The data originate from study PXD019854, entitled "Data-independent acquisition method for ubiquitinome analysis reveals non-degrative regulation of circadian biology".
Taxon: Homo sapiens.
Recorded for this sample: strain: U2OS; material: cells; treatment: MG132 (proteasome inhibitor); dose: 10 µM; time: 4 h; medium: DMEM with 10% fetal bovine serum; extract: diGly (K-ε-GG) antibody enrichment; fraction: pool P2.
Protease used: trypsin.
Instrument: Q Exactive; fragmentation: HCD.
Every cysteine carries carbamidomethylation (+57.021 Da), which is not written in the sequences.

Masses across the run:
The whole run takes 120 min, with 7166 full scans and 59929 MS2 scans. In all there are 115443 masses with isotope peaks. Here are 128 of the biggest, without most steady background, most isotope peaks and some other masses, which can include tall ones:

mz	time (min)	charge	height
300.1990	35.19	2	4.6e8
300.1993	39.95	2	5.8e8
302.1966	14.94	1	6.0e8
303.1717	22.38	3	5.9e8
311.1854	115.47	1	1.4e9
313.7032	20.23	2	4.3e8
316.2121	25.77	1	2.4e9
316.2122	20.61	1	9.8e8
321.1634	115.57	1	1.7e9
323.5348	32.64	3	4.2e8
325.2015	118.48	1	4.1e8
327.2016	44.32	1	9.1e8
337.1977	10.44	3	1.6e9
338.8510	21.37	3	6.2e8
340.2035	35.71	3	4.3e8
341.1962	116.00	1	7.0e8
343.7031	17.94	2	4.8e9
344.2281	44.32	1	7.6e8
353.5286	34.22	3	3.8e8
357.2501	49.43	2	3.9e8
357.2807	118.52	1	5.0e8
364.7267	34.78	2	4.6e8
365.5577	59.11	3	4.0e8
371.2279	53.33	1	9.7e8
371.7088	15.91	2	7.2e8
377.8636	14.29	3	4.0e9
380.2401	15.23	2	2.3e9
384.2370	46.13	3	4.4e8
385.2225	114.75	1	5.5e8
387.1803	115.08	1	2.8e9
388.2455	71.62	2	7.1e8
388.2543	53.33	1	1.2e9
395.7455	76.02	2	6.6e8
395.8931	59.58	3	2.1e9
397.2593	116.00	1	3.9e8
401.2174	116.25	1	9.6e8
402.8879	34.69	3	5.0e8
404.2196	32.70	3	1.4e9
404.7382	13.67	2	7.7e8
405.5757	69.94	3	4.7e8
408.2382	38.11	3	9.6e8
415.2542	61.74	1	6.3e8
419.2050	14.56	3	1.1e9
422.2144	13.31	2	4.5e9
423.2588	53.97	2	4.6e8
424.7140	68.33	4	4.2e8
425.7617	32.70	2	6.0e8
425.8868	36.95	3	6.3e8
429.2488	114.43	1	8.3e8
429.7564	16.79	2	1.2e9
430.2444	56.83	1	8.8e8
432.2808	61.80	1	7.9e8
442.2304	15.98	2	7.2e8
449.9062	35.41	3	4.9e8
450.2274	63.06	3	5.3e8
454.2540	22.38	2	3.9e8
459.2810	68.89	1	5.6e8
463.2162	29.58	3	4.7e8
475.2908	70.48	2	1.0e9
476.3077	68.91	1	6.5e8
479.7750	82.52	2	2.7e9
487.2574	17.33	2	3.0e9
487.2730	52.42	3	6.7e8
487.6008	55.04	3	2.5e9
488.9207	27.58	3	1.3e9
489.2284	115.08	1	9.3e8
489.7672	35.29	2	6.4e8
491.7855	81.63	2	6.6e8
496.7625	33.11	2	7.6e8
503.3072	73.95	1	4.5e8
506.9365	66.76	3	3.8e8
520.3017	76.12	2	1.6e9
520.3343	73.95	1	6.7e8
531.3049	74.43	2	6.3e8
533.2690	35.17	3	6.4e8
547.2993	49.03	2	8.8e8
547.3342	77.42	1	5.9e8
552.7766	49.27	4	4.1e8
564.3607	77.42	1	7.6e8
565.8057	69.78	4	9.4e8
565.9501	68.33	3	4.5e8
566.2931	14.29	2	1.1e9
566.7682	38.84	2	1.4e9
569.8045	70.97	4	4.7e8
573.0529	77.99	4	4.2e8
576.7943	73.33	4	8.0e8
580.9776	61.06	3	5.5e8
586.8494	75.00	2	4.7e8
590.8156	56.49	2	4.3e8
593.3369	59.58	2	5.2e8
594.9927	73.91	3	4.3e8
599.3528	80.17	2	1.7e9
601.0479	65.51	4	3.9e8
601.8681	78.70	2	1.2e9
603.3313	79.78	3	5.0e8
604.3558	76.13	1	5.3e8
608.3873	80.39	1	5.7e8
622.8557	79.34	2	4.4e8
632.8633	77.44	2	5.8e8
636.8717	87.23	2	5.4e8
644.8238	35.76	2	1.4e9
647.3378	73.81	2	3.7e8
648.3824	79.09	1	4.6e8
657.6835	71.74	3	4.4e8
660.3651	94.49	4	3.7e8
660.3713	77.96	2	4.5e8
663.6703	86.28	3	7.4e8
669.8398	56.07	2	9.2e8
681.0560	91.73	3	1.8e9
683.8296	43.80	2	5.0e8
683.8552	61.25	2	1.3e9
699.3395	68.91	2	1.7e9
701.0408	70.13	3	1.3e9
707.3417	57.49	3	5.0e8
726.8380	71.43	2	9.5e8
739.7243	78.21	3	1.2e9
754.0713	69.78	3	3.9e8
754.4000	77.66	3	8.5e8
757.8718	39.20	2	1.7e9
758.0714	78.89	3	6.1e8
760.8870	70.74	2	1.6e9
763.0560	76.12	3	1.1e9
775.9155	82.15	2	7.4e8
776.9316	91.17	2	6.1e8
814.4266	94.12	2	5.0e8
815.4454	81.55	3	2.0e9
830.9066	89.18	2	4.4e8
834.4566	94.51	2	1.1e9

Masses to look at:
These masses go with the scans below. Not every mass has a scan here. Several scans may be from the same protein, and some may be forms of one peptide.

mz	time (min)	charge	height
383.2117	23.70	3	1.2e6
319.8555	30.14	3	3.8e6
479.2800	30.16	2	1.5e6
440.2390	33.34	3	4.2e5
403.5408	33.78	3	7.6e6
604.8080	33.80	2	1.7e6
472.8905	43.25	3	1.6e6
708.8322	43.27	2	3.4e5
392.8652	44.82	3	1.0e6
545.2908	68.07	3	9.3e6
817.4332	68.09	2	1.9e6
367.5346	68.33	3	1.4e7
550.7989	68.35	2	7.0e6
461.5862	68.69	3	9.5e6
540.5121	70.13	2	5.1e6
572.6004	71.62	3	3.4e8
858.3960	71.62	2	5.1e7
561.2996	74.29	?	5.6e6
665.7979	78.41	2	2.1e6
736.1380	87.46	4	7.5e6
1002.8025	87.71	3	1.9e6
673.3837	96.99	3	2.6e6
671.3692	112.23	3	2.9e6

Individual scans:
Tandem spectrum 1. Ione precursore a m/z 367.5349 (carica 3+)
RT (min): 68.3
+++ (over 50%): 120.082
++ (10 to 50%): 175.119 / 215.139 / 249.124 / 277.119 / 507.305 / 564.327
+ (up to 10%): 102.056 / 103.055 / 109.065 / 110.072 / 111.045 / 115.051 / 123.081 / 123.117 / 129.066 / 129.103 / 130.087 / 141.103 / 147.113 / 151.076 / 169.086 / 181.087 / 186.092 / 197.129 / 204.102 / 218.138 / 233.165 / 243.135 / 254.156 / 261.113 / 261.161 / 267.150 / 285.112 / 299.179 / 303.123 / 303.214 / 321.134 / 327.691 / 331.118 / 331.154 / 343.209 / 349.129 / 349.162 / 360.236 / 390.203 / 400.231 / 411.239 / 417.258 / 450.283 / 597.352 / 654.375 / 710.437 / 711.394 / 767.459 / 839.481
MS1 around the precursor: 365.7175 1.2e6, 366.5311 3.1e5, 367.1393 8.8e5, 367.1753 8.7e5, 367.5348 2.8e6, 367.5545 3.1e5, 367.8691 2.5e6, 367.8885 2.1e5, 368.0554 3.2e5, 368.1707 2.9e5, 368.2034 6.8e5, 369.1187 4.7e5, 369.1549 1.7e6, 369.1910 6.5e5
Possible sequences:
#1 FEIFFK[+114.0429]R (confidence 0.98)
Peak identities: 175.12 (y1), 417.26 (y2), 564.33 (y3), 711.39 (y4), 277.12 (b2), 390.20 (b3), 400.23 (y2-NH3), 249.12 (a2), 215.14 (int. EI-CO), 233.17 (int. IF-CO), 243.14 (int. EI), 261.16 (int. IF), 102.06 (immonium E), 120.08 (immonium F)

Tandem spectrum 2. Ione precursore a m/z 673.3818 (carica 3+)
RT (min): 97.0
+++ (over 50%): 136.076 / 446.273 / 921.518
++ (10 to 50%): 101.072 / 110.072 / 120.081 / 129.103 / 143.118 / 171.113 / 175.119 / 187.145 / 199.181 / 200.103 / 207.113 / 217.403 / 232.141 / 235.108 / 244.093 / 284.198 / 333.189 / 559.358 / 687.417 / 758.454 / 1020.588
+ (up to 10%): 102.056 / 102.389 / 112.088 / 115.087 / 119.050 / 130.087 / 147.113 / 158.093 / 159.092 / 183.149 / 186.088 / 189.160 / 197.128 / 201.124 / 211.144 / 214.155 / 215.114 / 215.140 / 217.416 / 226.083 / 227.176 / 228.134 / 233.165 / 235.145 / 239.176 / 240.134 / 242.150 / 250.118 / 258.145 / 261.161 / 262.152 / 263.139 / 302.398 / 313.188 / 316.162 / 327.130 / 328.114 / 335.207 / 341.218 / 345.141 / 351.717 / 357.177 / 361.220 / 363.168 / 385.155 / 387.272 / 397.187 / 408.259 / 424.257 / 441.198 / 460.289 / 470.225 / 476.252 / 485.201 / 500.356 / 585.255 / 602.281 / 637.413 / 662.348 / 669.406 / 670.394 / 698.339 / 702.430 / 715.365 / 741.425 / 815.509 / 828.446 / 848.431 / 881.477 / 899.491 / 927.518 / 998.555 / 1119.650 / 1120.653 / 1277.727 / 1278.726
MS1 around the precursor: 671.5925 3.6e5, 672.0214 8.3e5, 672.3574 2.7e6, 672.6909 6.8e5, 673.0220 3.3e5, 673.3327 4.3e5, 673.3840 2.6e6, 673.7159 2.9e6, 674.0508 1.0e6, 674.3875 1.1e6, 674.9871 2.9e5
Possible sequences:
#1 GIIINETSAVVYAQLLTGR (confidence 0.99)
Peak identities: 175.12 (y1), 232.14 (y2), 333.19 (y3), 446.27 (y4), 559.36 (y5), 687.42 (y6), 758.45 (y7), 921.52 (y8), 1020.59 (y9), 1119.65 (y10), 1277.73 (y12), 171.11 (b2), 284.20 (b3), 828.45 (b8), 899.49 (b9), 998.56 (b10), 158.09 (y1-NH3), 215.11 (y2-NH3), 316.16 (y3-NH3), 669.41 (y6-H2O), 670.39 (y6-NH3), 335.21 (y6-H2O^2), 881.48 (b9-H2O), 143.12 (a2), 187.15 (int. LT-CO), 197.13 (int. LT-H2O), 199.18 (int. II-CO), 200.10 (int. AQ), 207.11 (int. YA-CO), 214.16 (int. QL-CO), 215.14 (int. LT), 226.08 (int. NE-H2O), 227.18 (int. II), 228.13 (int. IN), 235.11 (int. YA), 235.15 (int. VY-CO), 240.13 (int. SAV-H2O), 242.15 (int. QL), 244.09 (int. NE), 258.15 (int. SAV), 263.14 (int. VY), 313.19 (int. AQL), 327.13 (int. NET-H2O), 341.22 (int. IIN), 345.14 (int. NET), 357.18 (int. INE), 363.17 (int. YAQ), 476.25 (int. YAQL), 101.07 (immonium Q), 102.06 (immonium E), 112.09 (immonium R-NH3), 136.08 (immonium Y), 1120.65 (y10 iso1), 1278.73 (y12 iso1)

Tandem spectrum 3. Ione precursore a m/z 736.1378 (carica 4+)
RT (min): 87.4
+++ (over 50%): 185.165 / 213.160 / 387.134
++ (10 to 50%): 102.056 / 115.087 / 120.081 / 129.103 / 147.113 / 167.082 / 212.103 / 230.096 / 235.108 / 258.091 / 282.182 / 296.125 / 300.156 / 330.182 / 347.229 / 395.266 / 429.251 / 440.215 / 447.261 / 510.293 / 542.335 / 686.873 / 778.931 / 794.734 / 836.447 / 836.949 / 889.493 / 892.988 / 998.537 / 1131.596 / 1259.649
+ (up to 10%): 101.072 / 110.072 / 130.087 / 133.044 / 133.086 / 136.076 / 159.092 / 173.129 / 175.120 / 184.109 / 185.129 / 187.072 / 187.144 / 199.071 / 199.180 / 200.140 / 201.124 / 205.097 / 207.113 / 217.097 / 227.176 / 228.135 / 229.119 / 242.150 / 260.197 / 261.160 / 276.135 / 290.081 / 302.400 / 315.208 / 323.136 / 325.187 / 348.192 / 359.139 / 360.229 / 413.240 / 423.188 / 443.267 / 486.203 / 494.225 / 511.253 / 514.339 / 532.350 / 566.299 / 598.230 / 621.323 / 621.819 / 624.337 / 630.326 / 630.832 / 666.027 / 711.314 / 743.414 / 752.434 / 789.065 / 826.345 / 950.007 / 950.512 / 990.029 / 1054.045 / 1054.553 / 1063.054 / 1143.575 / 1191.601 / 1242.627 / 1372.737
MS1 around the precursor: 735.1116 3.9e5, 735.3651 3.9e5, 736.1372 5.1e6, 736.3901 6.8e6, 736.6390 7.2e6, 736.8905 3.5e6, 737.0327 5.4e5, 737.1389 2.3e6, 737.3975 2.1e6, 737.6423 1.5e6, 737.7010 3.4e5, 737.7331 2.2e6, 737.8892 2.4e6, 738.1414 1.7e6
Possible sequences:
#1 VIFSIPCEPNLDALIQNQHK[+114.0429]YSIK (confidence 0.99)
Peak identities: 147.11 (y1), 260.20 (y2), 347.23 (y3), 510.29 (y4), 752.43 (y5), 889.49 (y6), 1131.60 (y8), 566.30 (y8^2), 1259.65 (y9), 630.33 (y9^2), 1372.74 (y10), 686.87 (y10^2), 743.41 (y11^2), 778.93 (y12^2), 836.45 (y13^2), 892.99 (y14^2), 950.01 (y15^2), 998.54 (y16^2), 666.03 (y16^3), 1063.05 (y17^2), 1191.60 (y19^2), 794.73 (y19^3), 213.16 (b2), 360.23 (b3), 447.26 (b4), 129.10 (y1-H2O), 130.09 (y1-NH3), 1242.63 (y9-NH3), 621.32 (y9-H2O^2), 621.82 (y9-NH3^2), 990.03 (y16-NH3^2), 1054.05 (y17-H2O^2), 1054.55 (y17-NH3^2), 429.25 (b4-H2O), 542.34 (b5-H2O), 185.17 (a2), 173.13 (int. SI-CO), 184.11 (int. PN-CO), 185.13 (int. AL), 187.07 (int. DA), 199.18 (int. LI-CO), 200.14 (int. NL-CO), 201.12 (int. SI), 207.11 (int. FS-CO), 212.10 (int. PN), 217.10 (int. FS-H2O), 227.18 (int. LI), 228.14 (int. NL), 229.12 (int. LD), 230.10 (int. PC-CO), 235.11 (int. FS), 242.15 (int. IQ), 258.09 (int. PC), 261.16 (int. IF), 290.08 (int. CE), 300.16 (int. LDA), 325.19 (int. PNL), 330.18 (int. IFS-H2O), 348.19 (int. IFS), 387.13 (int. PCE), 413.24 (int. LDAL), 440.22 (int. PNLD), 511.25 (int. PNLDA), 598.23 (int. PCEPN), 624.34 (int. PNLDAL), 711.31 (int. PCEPNL), 101.07 (immonium Q), 102.06 (immonium E), 110.07 (immonium H), 120.08 (immonium F), 133.04 (immonium C(cam)), 136.08 (immonium Y), 630.83 (y9^2 iso1), 836.95 (y13^2 iso1), 950.51 (y15^2 iso1)

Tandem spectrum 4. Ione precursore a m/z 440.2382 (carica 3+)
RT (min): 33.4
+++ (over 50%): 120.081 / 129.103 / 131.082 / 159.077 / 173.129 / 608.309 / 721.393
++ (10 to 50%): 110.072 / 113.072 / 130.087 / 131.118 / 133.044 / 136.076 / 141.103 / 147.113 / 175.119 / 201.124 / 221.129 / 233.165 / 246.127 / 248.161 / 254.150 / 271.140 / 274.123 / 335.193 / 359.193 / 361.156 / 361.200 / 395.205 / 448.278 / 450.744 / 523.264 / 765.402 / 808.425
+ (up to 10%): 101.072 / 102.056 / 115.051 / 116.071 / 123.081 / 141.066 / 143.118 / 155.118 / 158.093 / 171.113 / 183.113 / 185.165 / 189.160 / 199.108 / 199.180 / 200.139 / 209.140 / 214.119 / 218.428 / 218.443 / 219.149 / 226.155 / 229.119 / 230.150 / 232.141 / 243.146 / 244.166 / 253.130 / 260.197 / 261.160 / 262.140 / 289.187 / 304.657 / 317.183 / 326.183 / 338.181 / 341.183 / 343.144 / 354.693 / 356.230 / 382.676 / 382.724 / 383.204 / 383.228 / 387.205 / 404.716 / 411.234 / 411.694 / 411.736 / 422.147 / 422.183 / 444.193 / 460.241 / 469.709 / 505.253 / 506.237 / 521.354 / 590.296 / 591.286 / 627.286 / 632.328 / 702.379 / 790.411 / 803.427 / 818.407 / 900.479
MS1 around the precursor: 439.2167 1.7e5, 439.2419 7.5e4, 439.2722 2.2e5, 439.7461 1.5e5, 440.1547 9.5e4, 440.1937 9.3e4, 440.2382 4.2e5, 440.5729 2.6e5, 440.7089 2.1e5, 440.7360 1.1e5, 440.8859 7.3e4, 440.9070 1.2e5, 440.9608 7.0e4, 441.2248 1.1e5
Possible sequences:
#1 FISAPTK[+114.0429]TPDK (confidence 0.99)
Peak identities: 147.11 (y1), 262.14 (y2), 359.19 (y3), 460.24 (y4), 702.38 (y5), 803.43 (y6), 900.48 (y7), 450.74 (y7^2), 261.16 (b2), 129.10 (y1-H2O), 130.09 (y1-NH3), 341.18 (y3-H2O), 243.15 (b2-H2O), 233.17 (a2), 120.08 (immonium F)

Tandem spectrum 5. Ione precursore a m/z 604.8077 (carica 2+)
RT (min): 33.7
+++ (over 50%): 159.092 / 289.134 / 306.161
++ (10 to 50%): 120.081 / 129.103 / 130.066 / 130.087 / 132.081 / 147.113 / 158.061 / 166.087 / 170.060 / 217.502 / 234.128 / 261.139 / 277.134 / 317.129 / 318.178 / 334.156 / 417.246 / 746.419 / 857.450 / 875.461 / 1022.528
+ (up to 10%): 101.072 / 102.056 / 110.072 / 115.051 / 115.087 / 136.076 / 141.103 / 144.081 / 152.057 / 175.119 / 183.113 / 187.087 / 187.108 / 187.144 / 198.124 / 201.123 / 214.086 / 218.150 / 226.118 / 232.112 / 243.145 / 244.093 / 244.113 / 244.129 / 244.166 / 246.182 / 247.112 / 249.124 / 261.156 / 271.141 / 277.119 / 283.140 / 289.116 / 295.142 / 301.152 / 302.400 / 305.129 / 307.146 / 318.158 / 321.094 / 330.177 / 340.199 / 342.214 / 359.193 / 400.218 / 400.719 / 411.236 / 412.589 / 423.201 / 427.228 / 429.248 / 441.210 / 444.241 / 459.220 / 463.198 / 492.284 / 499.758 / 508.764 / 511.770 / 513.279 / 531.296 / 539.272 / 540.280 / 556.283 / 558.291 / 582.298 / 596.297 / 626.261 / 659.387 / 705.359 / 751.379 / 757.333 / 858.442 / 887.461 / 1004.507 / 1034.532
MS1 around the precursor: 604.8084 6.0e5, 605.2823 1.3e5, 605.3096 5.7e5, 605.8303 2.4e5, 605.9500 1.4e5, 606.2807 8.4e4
Possible sequences:
#1 WFESK[+114.0429]VGNK (confidence 0.99)
Peak identities: 147.11 (y1), 261.16 (y2), 318.18 (y3), 417.25 (y4), 659.39 (y5), 746.42 (y6), 875.46 (y7), 1022.53 (y8), 511.77 (y8^2), 334.16 (b2), 463.20 (b3), 129.10 (y1-H2O), 130.09 (y1-NH3), 243.15 (y2-H2O), 244.13 (y2-NH3), 301.15 (y3-NH3), 400.22 (y4-NH3), 857.45 (y7-H2O), 306.16 (a2), 596.30 (prec-NH3^2), 249.12 (int. FE-CO), 271.14 (int. VGN), 277.12 (int. FE), 330.18 (int. SK[+114.0429]), 342.21 (int. K[+114.0429]V), 411.24 (int. SK[+114.0429]V-H2O), 429.25 (int. SK[+114.0429]V), 441.21 (int. ESK[+114.0429]-H2O), 459.22 (int. ESK[+114.0429]), 513.28 (int. K[+114.0429]VGN), 558.29 (int. ESK[+114.0429]V), 102.06 (immonium E), 120.08 (immonium F), 159.09 (immonium W)

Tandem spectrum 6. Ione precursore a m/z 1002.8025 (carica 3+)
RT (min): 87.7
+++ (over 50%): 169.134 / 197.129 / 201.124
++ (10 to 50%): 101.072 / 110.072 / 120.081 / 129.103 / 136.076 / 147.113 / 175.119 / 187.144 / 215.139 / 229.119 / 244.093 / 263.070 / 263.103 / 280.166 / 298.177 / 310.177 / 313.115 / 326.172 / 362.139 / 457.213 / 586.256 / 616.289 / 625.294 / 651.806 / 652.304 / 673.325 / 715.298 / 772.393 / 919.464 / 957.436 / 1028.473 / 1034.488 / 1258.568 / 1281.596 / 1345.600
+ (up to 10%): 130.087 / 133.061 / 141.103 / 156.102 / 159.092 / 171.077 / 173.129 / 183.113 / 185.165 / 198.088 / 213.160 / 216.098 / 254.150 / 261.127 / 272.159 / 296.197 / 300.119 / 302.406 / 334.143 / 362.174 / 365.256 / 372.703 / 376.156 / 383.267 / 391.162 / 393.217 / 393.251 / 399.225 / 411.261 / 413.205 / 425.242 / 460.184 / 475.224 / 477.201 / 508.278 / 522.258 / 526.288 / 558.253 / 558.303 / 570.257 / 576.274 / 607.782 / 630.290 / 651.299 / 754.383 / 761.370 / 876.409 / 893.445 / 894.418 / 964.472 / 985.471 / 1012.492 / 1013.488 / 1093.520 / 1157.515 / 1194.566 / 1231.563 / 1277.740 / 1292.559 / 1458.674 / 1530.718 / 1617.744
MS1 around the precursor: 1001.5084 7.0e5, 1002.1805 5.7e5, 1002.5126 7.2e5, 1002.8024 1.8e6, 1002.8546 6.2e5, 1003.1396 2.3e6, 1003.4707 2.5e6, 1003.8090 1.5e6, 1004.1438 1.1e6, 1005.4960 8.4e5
Possible sequences:
#1 DIPVTIM[+15.9949]DVFDQSALSTEAK[+114.0429]EEM[+15.9949]YK (confidence 0.98)
Peak identities: 147.11 (y1), 310.18 (y2), 457.21 (y3), 586.26 (y4), 715.30 (y5), 957.44 (y6), 1028.47 (y7), 1157.52 (y8), 1258.57 (y9), 1345.60 (y10), 1458.67 (y11), 894.42 (y22^3), 229.12 (b2), 326.17 (b3), 425.24 (b4), 526.29 (b5), 129.10 (y1-H2O), 130.09 (y1-NH3), 393.22 (y3-CH4SO), 522.26 (y4-CH4SO), 651.30 (y5-CH4SO), 964.47 (y7-CH4SO), 1093.52 (y8-CH4SO), 570.26 (y8-H2O^2), 1194.57 (y9-CH4SO), 1281.60 (y10-CH4SO), 508.28 (b5-H2O), 1530.72 (b14-H2O), 201.12 (a2), 298.18 (a3), 254.15 (int. SAL-H2O), 272.16 (int. SAL), 362.14 (int. M[+15.9949]DV), 362.17 (int. TIM[+15.9949]), 376.16 (int. IM[+15.9949]D), 391.16 (int. FDQ), 411.26 (int. IPVT), 475.22 (int. IM[+15.9949]DV), 477.20 (int. TIM[+15.9949]D), 673.33 (int. PVTIM[+15.9949]D), 101.07 (immonium Q), 120.08 (immonium F), 136.08 (immonium Y)

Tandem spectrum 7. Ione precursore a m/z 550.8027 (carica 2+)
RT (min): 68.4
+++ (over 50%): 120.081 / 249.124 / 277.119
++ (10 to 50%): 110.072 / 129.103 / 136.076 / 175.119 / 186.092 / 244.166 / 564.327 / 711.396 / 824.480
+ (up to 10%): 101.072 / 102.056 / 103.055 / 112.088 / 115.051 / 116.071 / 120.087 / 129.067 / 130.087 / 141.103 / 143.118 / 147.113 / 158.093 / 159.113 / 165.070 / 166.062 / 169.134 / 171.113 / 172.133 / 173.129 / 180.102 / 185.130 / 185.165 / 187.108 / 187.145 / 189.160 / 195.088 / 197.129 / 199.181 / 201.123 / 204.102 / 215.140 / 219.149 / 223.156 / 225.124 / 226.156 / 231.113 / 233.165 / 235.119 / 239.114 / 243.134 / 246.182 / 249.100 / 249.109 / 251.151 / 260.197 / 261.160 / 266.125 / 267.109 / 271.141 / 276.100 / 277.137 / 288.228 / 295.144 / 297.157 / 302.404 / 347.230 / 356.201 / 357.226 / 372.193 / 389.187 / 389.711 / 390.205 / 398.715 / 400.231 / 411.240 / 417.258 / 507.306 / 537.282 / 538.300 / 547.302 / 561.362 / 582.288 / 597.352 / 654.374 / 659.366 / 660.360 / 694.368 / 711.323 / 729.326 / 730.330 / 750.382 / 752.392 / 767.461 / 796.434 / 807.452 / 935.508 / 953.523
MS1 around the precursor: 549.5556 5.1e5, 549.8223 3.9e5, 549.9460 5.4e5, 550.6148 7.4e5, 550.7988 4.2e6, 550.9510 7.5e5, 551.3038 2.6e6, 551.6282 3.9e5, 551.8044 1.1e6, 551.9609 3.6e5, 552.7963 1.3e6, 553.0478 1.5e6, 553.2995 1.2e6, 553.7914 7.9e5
The same neutral mass as scan 1, at another charge and at about the same time. Shared peaks include that scan's b2, b3, y1, y2, y3 and y4.
Possible sequences:
#1 FEIFFK[+114.0429]R (confidence 0.90)
Peak identities: 175.12 (y1), 417.26 (y2), 564.33 (y3), 711.40 (y4), 356.20 (y4^2), 824.48 (y5), 953.52 (y6), 277.12 (b2), 390.21 (b3), 158.09 (y1-NH3), 400.23 (y2-NH3), 547.30 (y3-NH3), 694.37 (y4-NH3), 807.45 (y5-NH3), 935.51 (y6-H2O), 372.19 (b3-H2O), 249.12 (a2), 215.14 (int. EI-CO), 225.12 (int. EI-H2O), 233.17 (int. IF-CO), 243.13 (int. EI), 261.16 (int. IF), 295.14 (int. FF), 537.28 (int. FFK[+114.0429]), 102.06 (immonium E), 112.09 (immonium R-NH3), 120.08 (immonium F)

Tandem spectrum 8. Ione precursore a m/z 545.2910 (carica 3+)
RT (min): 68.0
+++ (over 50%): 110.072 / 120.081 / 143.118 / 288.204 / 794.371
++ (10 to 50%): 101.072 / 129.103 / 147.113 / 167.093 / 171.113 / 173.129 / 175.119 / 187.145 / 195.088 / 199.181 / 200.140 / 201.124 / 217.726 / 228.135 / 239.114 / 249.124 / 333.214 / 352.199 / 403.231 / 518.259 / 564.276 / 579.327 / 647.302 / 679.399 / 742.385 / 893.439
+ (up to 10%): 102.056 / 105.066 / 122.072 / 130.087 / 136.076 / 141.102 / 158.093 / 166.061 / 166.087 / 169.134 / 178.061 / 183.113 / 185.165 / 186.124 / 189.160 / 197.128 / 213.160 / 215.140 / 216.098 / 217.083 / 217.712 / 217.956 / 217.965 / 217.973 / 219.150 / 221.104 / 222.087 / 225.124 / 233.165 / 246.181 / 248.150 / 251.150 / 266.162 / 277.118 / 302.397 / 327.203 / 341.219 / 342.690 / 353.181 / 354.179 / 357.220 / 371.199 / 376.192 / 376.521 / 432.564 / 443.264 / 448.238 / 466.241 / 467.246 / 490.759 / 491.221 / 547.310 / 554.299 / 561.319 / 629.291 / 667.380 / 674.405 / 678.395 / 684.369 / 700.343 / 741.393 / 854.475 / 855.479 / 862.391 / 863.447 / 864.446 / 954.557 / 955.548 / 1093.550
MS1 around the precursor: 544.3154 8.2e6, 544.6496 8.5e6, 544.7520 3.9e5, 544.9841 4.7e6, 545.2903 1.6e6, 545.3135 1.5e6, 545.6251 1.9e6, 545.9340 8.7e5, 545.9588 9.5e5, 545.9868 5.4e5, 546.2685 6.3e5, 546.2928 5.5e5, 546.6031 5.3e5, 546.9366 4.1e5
Possible sequences:
#1 GLQK[+114.0429]SLVFEDDLR (confidence 0.99)
Peak identities: 175.12 (y1), 288.20 (y2), 403.23 (y3), 518.26 (y4), 647.30 (y5), 794.37 (y6), 893.44 (y7), 1093.55 (y9), 171.11 (b2), 158.09 (y1-NH3), 629.29 (y5-H2O), 143.12 (a2), 443.26 (int. K[+114.0429]SL), 101.07 (immonium Q), 102.06 (immonium E), 120.08 (immonium F)

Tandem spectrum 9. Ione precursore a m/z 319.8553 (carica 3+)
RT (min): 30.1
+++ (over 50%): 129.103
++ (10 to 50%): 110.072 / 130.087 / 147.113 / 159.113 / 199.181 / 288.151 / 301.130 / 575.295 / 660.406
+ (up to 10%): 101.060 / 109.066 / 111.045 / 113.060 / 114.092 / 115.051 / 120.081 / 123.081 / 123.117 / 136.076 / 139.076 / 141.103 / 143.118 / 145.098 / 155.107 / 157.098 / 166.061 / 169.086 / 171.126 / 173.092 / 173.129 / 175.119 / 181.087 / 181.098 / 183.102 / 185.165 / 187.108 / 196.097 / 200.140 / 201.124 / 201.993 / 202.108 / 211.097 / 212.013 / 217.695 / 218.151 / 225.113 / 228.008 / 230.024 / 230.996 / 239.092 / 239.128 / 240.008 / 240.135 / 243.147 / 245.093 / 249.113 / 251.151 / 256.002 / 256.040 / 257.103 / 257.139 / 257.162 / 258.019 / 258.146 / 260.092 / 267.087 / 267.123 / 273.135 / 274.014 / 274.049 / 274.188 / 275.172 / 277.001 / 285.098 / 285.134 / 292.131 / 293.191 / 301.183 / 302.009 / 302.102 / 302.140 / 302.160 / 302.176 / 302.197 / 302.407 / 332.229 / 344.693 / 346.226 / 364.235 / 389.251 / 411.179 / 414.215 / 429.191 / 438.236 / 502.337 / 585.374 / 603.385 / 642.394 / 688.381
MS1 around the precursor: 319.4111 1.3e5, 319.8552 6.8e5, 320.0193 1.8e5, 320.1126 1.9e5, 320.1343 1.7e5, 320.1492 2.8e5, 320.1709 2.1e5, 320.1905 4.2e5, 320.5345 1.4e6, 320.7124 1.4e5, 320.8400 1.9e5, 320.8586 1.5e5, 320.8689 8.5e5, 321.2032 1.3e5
Possible sequences:
#1 GVLIHYQK (confidence 0.99)
Peak identities: 147.11 (y1), 275.17 (y2), 438.24 (y3), 575.30 (y4), 288.15 (y4^2), 688.38 (y5), 344.69 (y5^2), 157.10 (b2), 130.09 (y1-NH3), 257.16 (y2-H2O), 258.15 (y2-NH3), 129.10 (a2), 364.24 (int. LIH), 414.22 (int. IHY), 429.19 (int. HYQ), 110.07 (immonium H), 136.08 (immonium Y)

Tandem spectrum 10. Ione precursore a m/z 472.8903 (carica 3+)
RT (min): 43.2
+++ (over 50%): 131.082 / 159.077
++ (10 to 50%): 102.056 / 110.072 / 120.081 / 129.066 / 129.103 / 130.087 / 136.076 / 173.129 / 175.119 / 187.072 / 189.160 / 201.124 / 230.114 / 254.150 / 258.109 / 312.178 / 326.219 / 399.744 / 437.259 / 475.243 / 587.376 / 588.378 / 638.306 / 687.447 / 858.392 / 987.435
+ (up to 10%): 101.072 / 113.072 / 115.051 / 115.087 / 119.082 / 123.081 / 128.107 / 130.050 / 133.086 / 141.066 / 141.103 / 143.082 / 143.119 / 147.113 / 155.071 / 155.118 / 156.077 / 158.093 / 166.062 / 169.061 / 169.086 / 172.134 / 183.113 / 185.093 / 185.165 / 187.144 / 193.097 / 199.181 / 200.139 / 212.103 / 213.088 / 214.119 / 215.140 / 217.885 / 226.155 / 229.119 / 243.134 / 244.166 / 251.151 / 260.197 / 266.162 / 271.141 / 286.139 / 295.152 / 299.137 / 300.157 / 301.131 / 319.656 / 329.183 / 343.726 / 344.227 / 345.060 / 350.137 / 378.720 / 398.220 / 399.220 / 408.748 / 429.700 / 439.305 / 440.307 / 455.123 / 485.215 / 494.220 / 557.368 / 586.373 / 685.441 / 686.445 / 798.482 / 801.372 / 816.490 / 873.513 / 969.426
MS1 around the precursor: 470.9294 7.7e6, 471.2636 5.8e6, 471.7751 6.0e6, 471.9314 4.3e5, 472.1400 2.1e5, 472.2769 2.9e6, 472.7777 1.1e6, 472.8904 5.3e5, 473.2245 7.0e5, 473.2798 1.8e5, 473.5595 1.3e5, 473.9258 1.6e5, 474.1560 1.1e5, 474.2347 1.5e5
Possible sequences:
#1 SAASIEGYYYHR (confidence 0.99)
Peak identities: 175.12 (y1), 312.18 (y2), 475.24 (y3), 638.31 (y4), 319.66 (y4^2), 801.37 (y5), 858.39 (y6), 429.70 (y6^2), 987.44 (y7), 494.22 (y7^2), 159.08 (b2), 230.11 (b3), 158.09 (y1-NH3), 295.15 (y2-NH3), 969.43 (y7-H2O), 485.22 (y7-H2O^2), 141.07 (b2-H2O), 212.10 (b3-H2O), 299.14 (b4-H2O), 131.08 (a2), 115.09 (int. AA-CO), 143.08 (int. AA), 169.06 (int. EG-H2O), 173.13 (int. SI-CO), 183.11 (int. SI-H2O), 187.07 (int. EG), 201.12 (int. SI), 215.14 (int. IE-CO), 243.13 (int. IE), 300.16 (int. IEG), 301.13 (int. YH), 350.14 (int. EGY), 102.06 (immonium E), 110.07 (immonium H), 136.08 (immonium Y)

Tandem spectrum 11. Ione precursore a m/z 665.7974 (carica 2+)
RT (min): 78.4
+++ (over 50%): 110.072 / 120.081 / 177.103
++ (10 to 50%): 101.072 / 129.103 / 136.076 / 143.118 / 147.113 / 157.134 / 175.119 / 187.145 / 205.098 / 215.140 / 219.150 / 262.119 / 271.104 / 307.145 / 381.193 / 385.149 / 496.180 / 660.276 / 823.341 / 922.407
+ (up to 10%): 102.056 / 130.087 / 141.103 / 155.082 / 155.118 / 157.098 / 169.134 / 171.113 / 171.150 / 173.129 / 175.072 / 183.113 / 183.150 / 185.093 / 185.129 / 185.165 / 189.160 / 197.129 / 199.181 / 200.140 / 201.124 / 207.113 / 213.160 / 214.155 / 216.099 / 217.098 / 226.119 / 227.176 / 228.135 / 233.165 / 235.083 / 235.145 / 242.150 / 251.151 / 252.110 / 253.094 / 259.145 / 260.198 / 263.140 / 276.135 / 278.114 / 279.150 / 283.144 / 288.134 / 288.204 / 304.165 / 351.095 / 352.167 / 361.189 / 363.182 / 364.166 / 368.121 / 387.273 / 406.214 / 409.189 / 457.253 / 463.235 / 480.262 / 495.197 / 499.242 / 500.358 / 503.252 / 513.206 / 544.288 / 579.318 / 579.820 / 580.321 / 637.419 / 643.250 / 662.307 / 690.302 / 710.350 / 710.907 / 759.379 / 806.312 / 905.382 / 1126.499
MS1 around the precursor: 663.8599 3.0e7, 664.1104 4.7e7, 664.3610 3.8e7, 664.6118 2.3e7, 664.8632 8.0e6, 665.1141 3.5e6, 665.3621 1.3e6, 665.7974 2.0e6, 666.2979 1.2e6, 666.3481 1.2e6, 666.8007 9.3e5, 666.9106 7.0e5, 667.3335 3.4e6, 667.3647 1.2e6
Possible sequences:
#1 GFGFVYFQNHD (confidence 0.99)
Peak identities: 271.10 (y2), 385.15 (y3), 513.21 (y4), 660.28 (y5), 823.34 (y6), 922.41 (y7), 1126.50 (y9), 205.10 (b2), 262.12 (b3), 409.19 (b4), 253.09 (y2-H2O), 368.12 (y3-NH3), 495.20 (y4-H2O), 496.18 (y4-NH3), 643.25 (y5-NH3), 806.31 (y6-NH3), 905.38 (y7-NH3), 177.10 (a2), 381.19 (a4), 235.15 (int. VY-CO), 252.11 (int. NH), 263.14 (int. VY), 276.14 (int. FQ), 304.17 (int. GFV), 352.17 (int. FGF), 101.07 (immonium Q), 110.07 (immonium H), 120.08 (immonium F), 136.08 (immonium Y)

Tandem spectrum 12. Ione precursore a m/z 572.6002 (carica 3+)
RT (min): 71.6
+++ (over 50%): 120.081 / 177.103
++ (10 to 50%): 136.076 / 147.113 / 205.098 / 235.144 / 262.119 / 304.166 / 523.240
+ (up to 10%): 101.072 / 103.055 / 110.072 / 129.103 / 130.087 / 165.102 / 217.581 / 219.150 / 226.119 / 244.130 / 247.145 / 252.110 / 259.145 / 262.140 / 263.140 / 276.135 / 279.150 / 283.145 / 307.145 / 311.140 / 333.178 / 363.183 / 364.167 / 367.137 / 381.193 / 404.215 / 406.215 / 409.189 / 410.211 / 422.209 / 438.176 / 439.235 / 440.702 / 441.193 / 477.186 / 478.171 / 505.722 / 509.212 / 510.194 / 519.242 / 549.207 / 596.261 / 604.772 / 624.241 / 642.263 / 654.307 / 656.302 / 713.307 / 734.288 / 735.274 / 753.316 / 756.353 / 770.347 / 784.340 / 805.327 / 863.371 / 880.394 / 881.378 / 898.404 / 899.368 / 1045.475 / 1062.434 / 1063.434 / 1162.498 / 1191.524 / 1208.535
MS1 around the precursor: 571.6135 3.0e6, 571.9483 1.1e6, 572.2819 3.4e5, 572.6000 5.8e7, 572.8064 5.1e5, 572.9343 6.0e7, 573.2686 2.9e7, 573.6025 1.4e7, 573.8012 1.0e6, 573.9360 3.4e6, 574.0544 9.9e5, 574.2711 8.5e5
Compared with scan 11, this peptide measures about 385.20 Da heavier. The peaks in common include scan 11's b2, b3 and b4. Moved by the same mass: that scan's y2 to 656.30 (y6 here), y3 to 770.35 (y7 here), y4 to 898.40 (y8 here), y5 to 1045.48 (y9 here), y6 to 1208.54 (y10 here).
Possible sequences:
#1 GFGFVYFQNHDAADK (confidence 0.99)
Peak identities: 147.11 (y1), 262.14 (y2), 333.18 (y3), 404.22 (y4), 519.24 (y5), 656.30 (y6), 770.35 (y7), 898.40 (y8), 1045.48 (y9), 523.24 (y9^2), 1208.54 (y10), 604.77 (y10^2), 654.31 (y11^2), 756.35 (y13^2), 205.10 (b2), 262.12 (b3), 409.19 (b4), 129.10 (y1-H2O), 130.09 (y1-NH3), 244.13 (y2-H2O), 753.32 (y7-NH3), 880.39 (y8-H2O), 881.38 (y8-NH3), 440.70 (y8-H2O^2), 441.19 (y8-NH3^2), 596.26 (y10-NH3^2), 177.10 (a2), 381.19 (a4), 219.15 (int. FV-CO), 235.14 (int. VY-CO), 247.15 (int. FV), 252.11 (int. NH), 263.14 (int. VY), 276.14 (int. FQ), 283.15 (int. YF-CO), 304.17 (int. GFV), 311.14 (int. YF), 367.14 (int. NHD), 410.21 (int. FVY), 438.18 (int. NHDA), 101.07 (immonium Q), 110.07 (immonium H), 120.08 (immonium F), 136.08 (immonium Y)

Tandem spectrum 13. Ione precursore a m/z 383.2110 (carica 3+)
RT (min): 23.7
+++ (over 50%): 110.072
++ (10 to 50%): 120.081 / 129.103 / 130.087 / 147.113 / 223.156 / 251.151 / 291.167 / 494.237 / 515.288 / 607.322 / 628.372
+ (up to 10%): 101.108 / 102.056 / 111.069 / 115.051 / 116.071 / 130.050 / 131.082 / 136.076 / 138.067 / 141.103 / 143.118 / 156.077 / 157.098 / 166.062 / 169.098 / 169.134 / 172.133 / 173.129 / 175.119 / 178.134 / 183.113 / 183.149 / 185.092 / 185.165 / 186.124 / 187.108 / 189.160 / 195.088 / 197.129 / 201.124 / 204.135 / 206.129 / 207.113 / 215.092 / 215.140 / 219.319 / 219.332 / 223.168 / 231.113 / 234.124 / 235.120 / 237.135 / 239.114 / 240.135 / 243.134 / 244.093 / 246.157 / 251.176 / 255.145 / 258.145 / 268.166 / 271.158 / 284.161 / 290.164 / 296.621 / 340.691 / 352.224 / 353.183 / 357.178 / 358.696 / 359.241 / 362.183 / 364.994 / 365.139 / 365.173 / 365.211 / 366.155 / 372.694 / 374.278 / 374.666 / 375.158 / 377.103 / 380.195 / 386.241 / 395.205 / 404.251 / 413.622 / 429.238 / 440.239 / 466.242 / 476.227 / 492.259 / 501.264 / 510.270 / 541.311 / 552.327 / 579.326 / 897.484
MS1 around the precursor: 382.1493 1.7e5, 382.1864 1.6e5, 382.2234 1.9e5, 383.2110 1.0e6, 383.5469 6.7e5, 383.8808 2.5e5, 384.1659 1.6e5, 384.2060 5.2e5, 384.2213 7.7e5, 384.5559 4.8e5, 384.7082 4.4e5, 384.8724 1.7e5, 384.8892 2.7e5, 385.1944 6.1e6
Possible sequences:
#1 HIENIHLSGK (confidence 0.99)
Peak identities: 147.11 (y1), 204.14 (y2), 291.17 (y3), 404.25 (y4), 541.31 (y5), 271.16 (y5^2), 897.48 (y8), 251.15 (b2), 380.20 (b3), 494.24 (b4), 607.32 (b5), 372.69 (b6^2), 429.24 (b7^2), 501.26 (b9^2), 129.10 (y1-H2O), 130.09 (y1-NH3), 186.12 (y2-H2O), 187.11 (y2-NH3), 386.24 (y4-H2O), 440.24 (y8-H2O^2), 362.18 (b3-H2O), 476.23 (b4-H2O), 492.26 (b9-H2O^2), 223.16 (a2), 466.24 (a4), 579.33 (a5), 173.13 (int. LS-CO), 183.11 (int. LS-H2O), 201.12 (int. LS), 215.14 (int. IE-CO), 240.14 (int. LSG-H2O), 243.13 (int. IE), 244.09 (int. EN), 258.15 (int. LSG), 357.18 (int. IEN), 395.21 (int. HLSG), 101.11 (immonium K), 102.06 (immonium E), 110.07 (immonium H)

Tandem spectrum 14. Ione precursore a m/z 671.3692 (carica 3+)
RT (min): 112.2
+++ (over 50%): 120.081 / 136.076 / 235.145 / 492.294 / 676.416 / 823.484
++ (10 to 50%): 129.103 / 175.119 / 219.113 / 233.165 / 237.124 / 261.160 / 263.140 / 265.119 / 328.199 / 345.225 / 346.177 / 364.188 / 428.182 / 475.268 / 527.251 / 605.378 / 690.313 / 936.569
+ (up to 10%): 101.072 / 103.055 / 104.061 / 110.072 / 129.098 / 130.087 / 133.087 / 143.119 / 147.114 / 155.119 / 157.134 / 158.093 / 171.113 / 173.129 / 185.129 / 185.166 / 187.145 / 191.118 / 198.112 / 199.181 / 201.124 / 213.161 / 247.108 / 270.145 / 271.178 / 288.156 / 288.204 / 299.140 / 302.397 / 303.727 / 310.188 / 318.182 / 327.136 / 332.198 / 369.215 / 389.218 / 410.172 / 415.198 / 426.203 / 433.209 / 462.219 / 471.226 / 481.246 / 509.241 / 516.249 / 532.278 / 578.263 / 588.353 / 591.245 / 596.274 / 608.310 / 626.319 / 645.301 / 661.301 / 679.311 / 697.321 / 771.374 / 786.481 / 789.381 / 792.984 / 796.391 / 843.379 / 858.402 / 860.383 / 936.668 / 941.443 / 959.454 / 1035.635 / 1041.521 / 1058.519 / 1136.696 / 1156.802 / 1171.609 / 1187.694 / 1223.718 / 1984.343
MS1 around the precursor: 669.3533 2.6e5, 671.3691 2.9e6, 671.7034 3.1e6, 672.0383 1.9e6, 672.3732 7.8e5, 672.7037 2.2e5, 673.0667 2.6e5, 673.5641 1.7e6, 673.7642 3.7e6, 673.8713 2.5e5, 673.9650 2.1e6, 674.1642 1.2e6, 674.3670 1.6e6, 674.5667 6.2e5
Possible sequences:
#1 VYTYYVSTVLFAIFGIR (confidence 0.99)
Peak identities: 175.12 (y1), 288.20 (y2), 345.23 (y3), 492.29 (y4), 605.38 (y5), 676.42 (y6), 823.48 (y7), 936.57 (y8), 1035.64 (y9), 1136.70 (y10), 1223.72 (y11), 263.14 (b2), 364.19 (b3), 527.25 (b4), 690.31 (b5), 789.38 (b6), 158.09 (y1-NH3), 271.18 (y2-NH3), 328.20 (y3-NH3), 475.27 (y4-NH3), 588.35 (y5-NH3), 346.18 (b3-H2O), 509.24 (b4-H2O), 771.37 (b6-H2O), 858.40 (b7-H2O), 959.45 (b8-H2O), 1058.52 (b9-H2O), 1171.61 (b10-H2O), 235.15 (a2), 143.12 (int. GI-CO), 157.13 (int. AI-CO), 171.11 (int. GI), 173.13 (int. TV-CO), 185.13 (int. AI), 185.17 (int. VL-CO), 191.12 (int. FA-CO), 201.12 (int. TV), 213.16 (int. VL), 219.11 (int. FA), 233.17 (int. LF-CO), 237.12 (int. YT-CO), 247.11 (int. YT-H2O), 261.16 (int. LF), 265.12 (int. YT), 270.15 (int. VST-H2O), 288.16 (int. VST), 299.14 (int. YY-CO), 318.18 (int. IFG), 327.14 (int. YY), 332.20 (int. LFA), 389.22 (int. AIFG), 410.17 (int. YTY-H2O), 426.20 (int. YYV), 428.18 (int. YTY), 591.25 (int. YTYY), 120.08 (immonium F), 136.08 (immonium Y)

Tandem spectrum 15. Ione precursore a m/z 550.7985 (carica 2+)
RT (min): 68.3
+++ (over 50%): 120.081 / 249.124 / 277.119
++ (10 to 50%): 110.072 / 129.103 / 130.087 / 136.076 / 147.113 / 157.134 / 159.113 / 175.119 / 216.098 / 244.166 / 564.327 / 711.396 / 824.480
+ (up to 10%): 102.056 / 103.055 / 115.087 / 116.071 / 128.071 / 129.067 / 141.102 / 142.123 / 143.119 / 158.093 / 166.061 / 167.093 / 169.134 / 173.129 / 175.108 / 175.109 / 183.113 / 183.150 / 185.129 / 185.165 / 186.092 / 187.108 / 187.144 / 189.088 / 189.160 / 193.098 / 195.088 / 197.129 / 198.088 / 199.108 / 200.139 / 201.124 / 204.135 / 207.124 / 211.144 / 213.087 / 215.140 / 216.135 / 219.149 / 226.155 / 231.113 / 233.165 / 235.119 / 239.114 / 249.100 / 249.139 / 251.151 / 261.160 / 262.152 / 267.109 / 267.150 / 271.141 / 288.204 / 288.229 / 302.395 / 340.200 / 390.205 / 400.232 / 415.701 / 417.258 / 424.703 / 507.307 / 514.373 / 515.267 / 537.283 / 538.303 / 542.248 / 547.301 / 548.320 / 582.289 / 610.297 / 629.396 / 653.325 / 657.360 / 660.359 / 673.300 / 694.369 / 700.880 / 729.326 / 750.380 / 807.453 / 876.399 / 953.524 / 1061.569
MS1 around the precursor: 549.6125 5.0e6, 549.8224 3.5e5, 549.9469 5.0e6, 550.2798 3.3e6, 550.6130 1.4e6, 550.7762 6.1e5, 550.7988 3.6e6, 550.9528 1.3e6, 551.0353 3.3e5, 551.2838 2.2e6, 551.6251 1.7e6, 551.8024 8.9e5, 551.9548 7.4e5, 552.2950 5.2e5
Same neutral mass as scan 1, at another charge and at about the same time. Shared peaks include scan 1's b2, b3, y1, y2, y3 and y4.
Possible sequences:
#1 FEIFFK[+114.0429]R (confidence 0.99)
Peak identities: 175.12 (y1), 417.26 (y2), 564.33 (y3), 711.40 (y4), 824.48 (y5), 953.52 (y6), 277.12 (b2), 390.21 (b3), 158.09 (y1-NH3), 400.23 (y2-NH3), 547.30 (y3-NH3), 694.37 (y4-NH3), 807.45 (y5-NH3), 249.12 (a2), 233.17 (int. IF-CO), 261.16 (int. IF), 537.28 (int. FFK[+114.0429]), 102.06 (immonium E), 120.08 (immonium F)

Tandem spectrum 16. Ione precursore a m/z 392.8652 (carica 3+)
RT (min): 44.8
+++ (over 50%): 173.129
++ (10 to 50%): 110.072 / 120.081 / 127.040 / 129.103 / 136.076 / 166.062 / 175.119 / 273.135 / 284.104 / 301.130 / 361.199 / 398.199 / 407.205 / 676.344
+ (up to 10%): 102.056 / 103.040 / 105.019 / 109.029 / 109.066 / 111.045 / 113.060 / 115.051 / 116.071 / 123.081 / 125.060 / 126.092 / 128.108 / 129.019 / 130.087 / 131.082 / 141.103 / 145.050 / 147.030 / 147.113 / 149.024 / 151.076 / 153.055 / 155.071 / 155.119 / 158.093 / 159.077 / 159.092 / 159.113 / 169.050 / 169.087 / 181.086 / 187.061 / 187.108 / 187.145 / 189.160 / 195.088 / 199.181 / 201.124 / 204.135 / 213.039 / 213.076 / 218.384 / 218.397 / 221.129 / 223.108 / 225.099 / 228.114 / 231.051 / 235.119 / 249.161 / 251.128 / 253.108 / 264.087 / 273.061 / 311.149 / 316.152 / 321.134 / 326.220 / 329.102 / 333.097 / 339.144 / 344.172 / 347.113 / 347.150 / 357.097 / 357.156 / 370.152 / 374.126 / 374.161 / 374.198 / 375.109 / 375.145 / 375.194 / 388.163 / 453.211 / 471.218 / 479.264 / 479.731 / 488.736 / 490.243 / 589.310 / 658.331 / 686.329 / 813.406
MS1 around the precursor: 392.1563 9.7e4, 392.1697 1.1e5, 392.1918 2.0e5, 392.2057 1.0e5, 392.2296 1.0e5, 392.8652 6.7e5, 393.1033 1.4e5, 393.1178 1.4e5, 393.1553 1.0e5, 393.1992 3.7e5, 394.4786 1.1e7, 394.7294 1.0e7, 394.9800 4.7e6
Possible sequences:
#1 SLYHSVEWR (confidence 0.99)
Peak identities: 175.12 (y1), 361.20 (y2), 490.24 (y3), 589.31 (y4), 676.34 (y5), 813.41 (y6), 407.21 (y6^2), 488.74 (y7^2), 201.12 (b2), 251.13 (b4^2), 158.09 (y1-NH3), 658.33 (y5-H2O), 398.20 (y6-H2O^2), 479.73 (y7-H2O^2), 173.13 (a2), 159.11 (int. SV-CO), 187.11 (int. SV), 225.10 (int. HS), 273.14 (int. YH-CO), 301.13 (int. YH), 316.15 (int. SVE), 370.15 (int. YHS-H2O), 388.16 (int. YHS), 453.21 (int. HSVE), 102.06 (immonium E), 110.07 (immonium H), 136.08 (immonium Y), 159.09 (immonium W)

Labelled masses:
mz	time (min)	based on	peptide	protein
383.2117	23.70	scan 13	HIENIHLSGK	ZNF462
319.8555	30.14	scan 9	GVLIHYQK	ZNF462
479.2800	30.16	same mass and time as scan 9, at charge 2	GVLIHYQK	ZNF462
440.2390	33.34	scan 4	FISAPTK[+114.0429]TPDK	COLGALT1
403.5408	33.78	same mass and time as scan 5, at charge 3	WFESK[+114.0429]VGNK	XRN1
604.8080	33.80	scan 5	WFESK[+114.0429]VGNK	XRN1
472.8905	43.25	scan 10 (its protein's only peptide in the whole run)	SAASIEGYYYHR	GID4 (rests on one peptide)
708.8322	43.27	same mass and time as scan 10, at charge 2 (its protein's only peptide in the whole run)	SAASIEGYYYHR	GID4 (rests on one peptide)
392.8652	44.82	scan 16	SLYHSVEWR	COLGALT1
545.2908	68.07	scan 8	GLQK[+114.0429]SLVFEDDLR	COLGALT1
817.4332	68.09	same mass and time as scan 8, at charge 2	GLQK[+114.0429]SLVFEDDLR	COLGALT1
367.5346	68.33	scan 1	FEIFFK[+114.0429]R	COLGALT1
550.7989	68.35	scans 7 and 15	FEIFFK[+114.0429]R	COLGALT1
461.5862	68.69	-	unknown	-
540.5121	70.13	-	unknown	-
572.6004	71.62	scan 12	GFGFVYFQNHDAADK	HNRNPA0
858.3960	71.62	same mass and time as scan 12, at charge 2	GFGFVYFQNHDAADK	HNRNPA0
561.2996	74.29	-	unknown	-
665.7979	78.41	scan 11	GFGFVYFQNHD	HNRNPA0
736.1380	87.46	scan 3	VIFSIPCEPNLDALIQNQHK[+114.0429]YSIK	XRN1
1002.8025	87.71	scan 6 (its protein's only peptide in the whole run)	DIPVTIM[+15.9949]DVFDQSALSTEAK[+114.0429]EEM[+15.9949]YK	SPG21 (rests on one peptide)
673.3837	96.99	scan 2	GIIINETSAVVYAQLLTGR	XRN1
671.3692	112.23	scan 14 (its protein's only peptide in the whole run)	VYTYYVSTVLFAIFGIR	TMEM165 (rests on one peptide)

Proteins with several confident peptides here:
- Scans 1, 4, 7, 8, 15 and 16: 4 peptides of Procollagen galactosyltransferase 1 (COLGALT1, Q8NBJ5). These scans cover residues 110-118, 327-337 and 427-446 of its 622 residues.
- Scans 2, 3 and 5: 3 peptides of 5'-3' exoribonuclease 1 (XRN1, Q8IZH2). These scans cover residues 360-368, 786-804 and 887-910 of its 1706 residues.
- Scans 9 and 13: 2 peptides of Zinc finger protein 462 (ZNF462, Q96JM2). These scans cover residues 457-466 and 1207-1214 of its 2506 residues.
- Scans 11 and 12: 2 peptides of Heterogeneous nuclear ribonucleoprotein A0 (HNRNPA0, Q13151). These scans cover residues 140-154 of its 305 residues.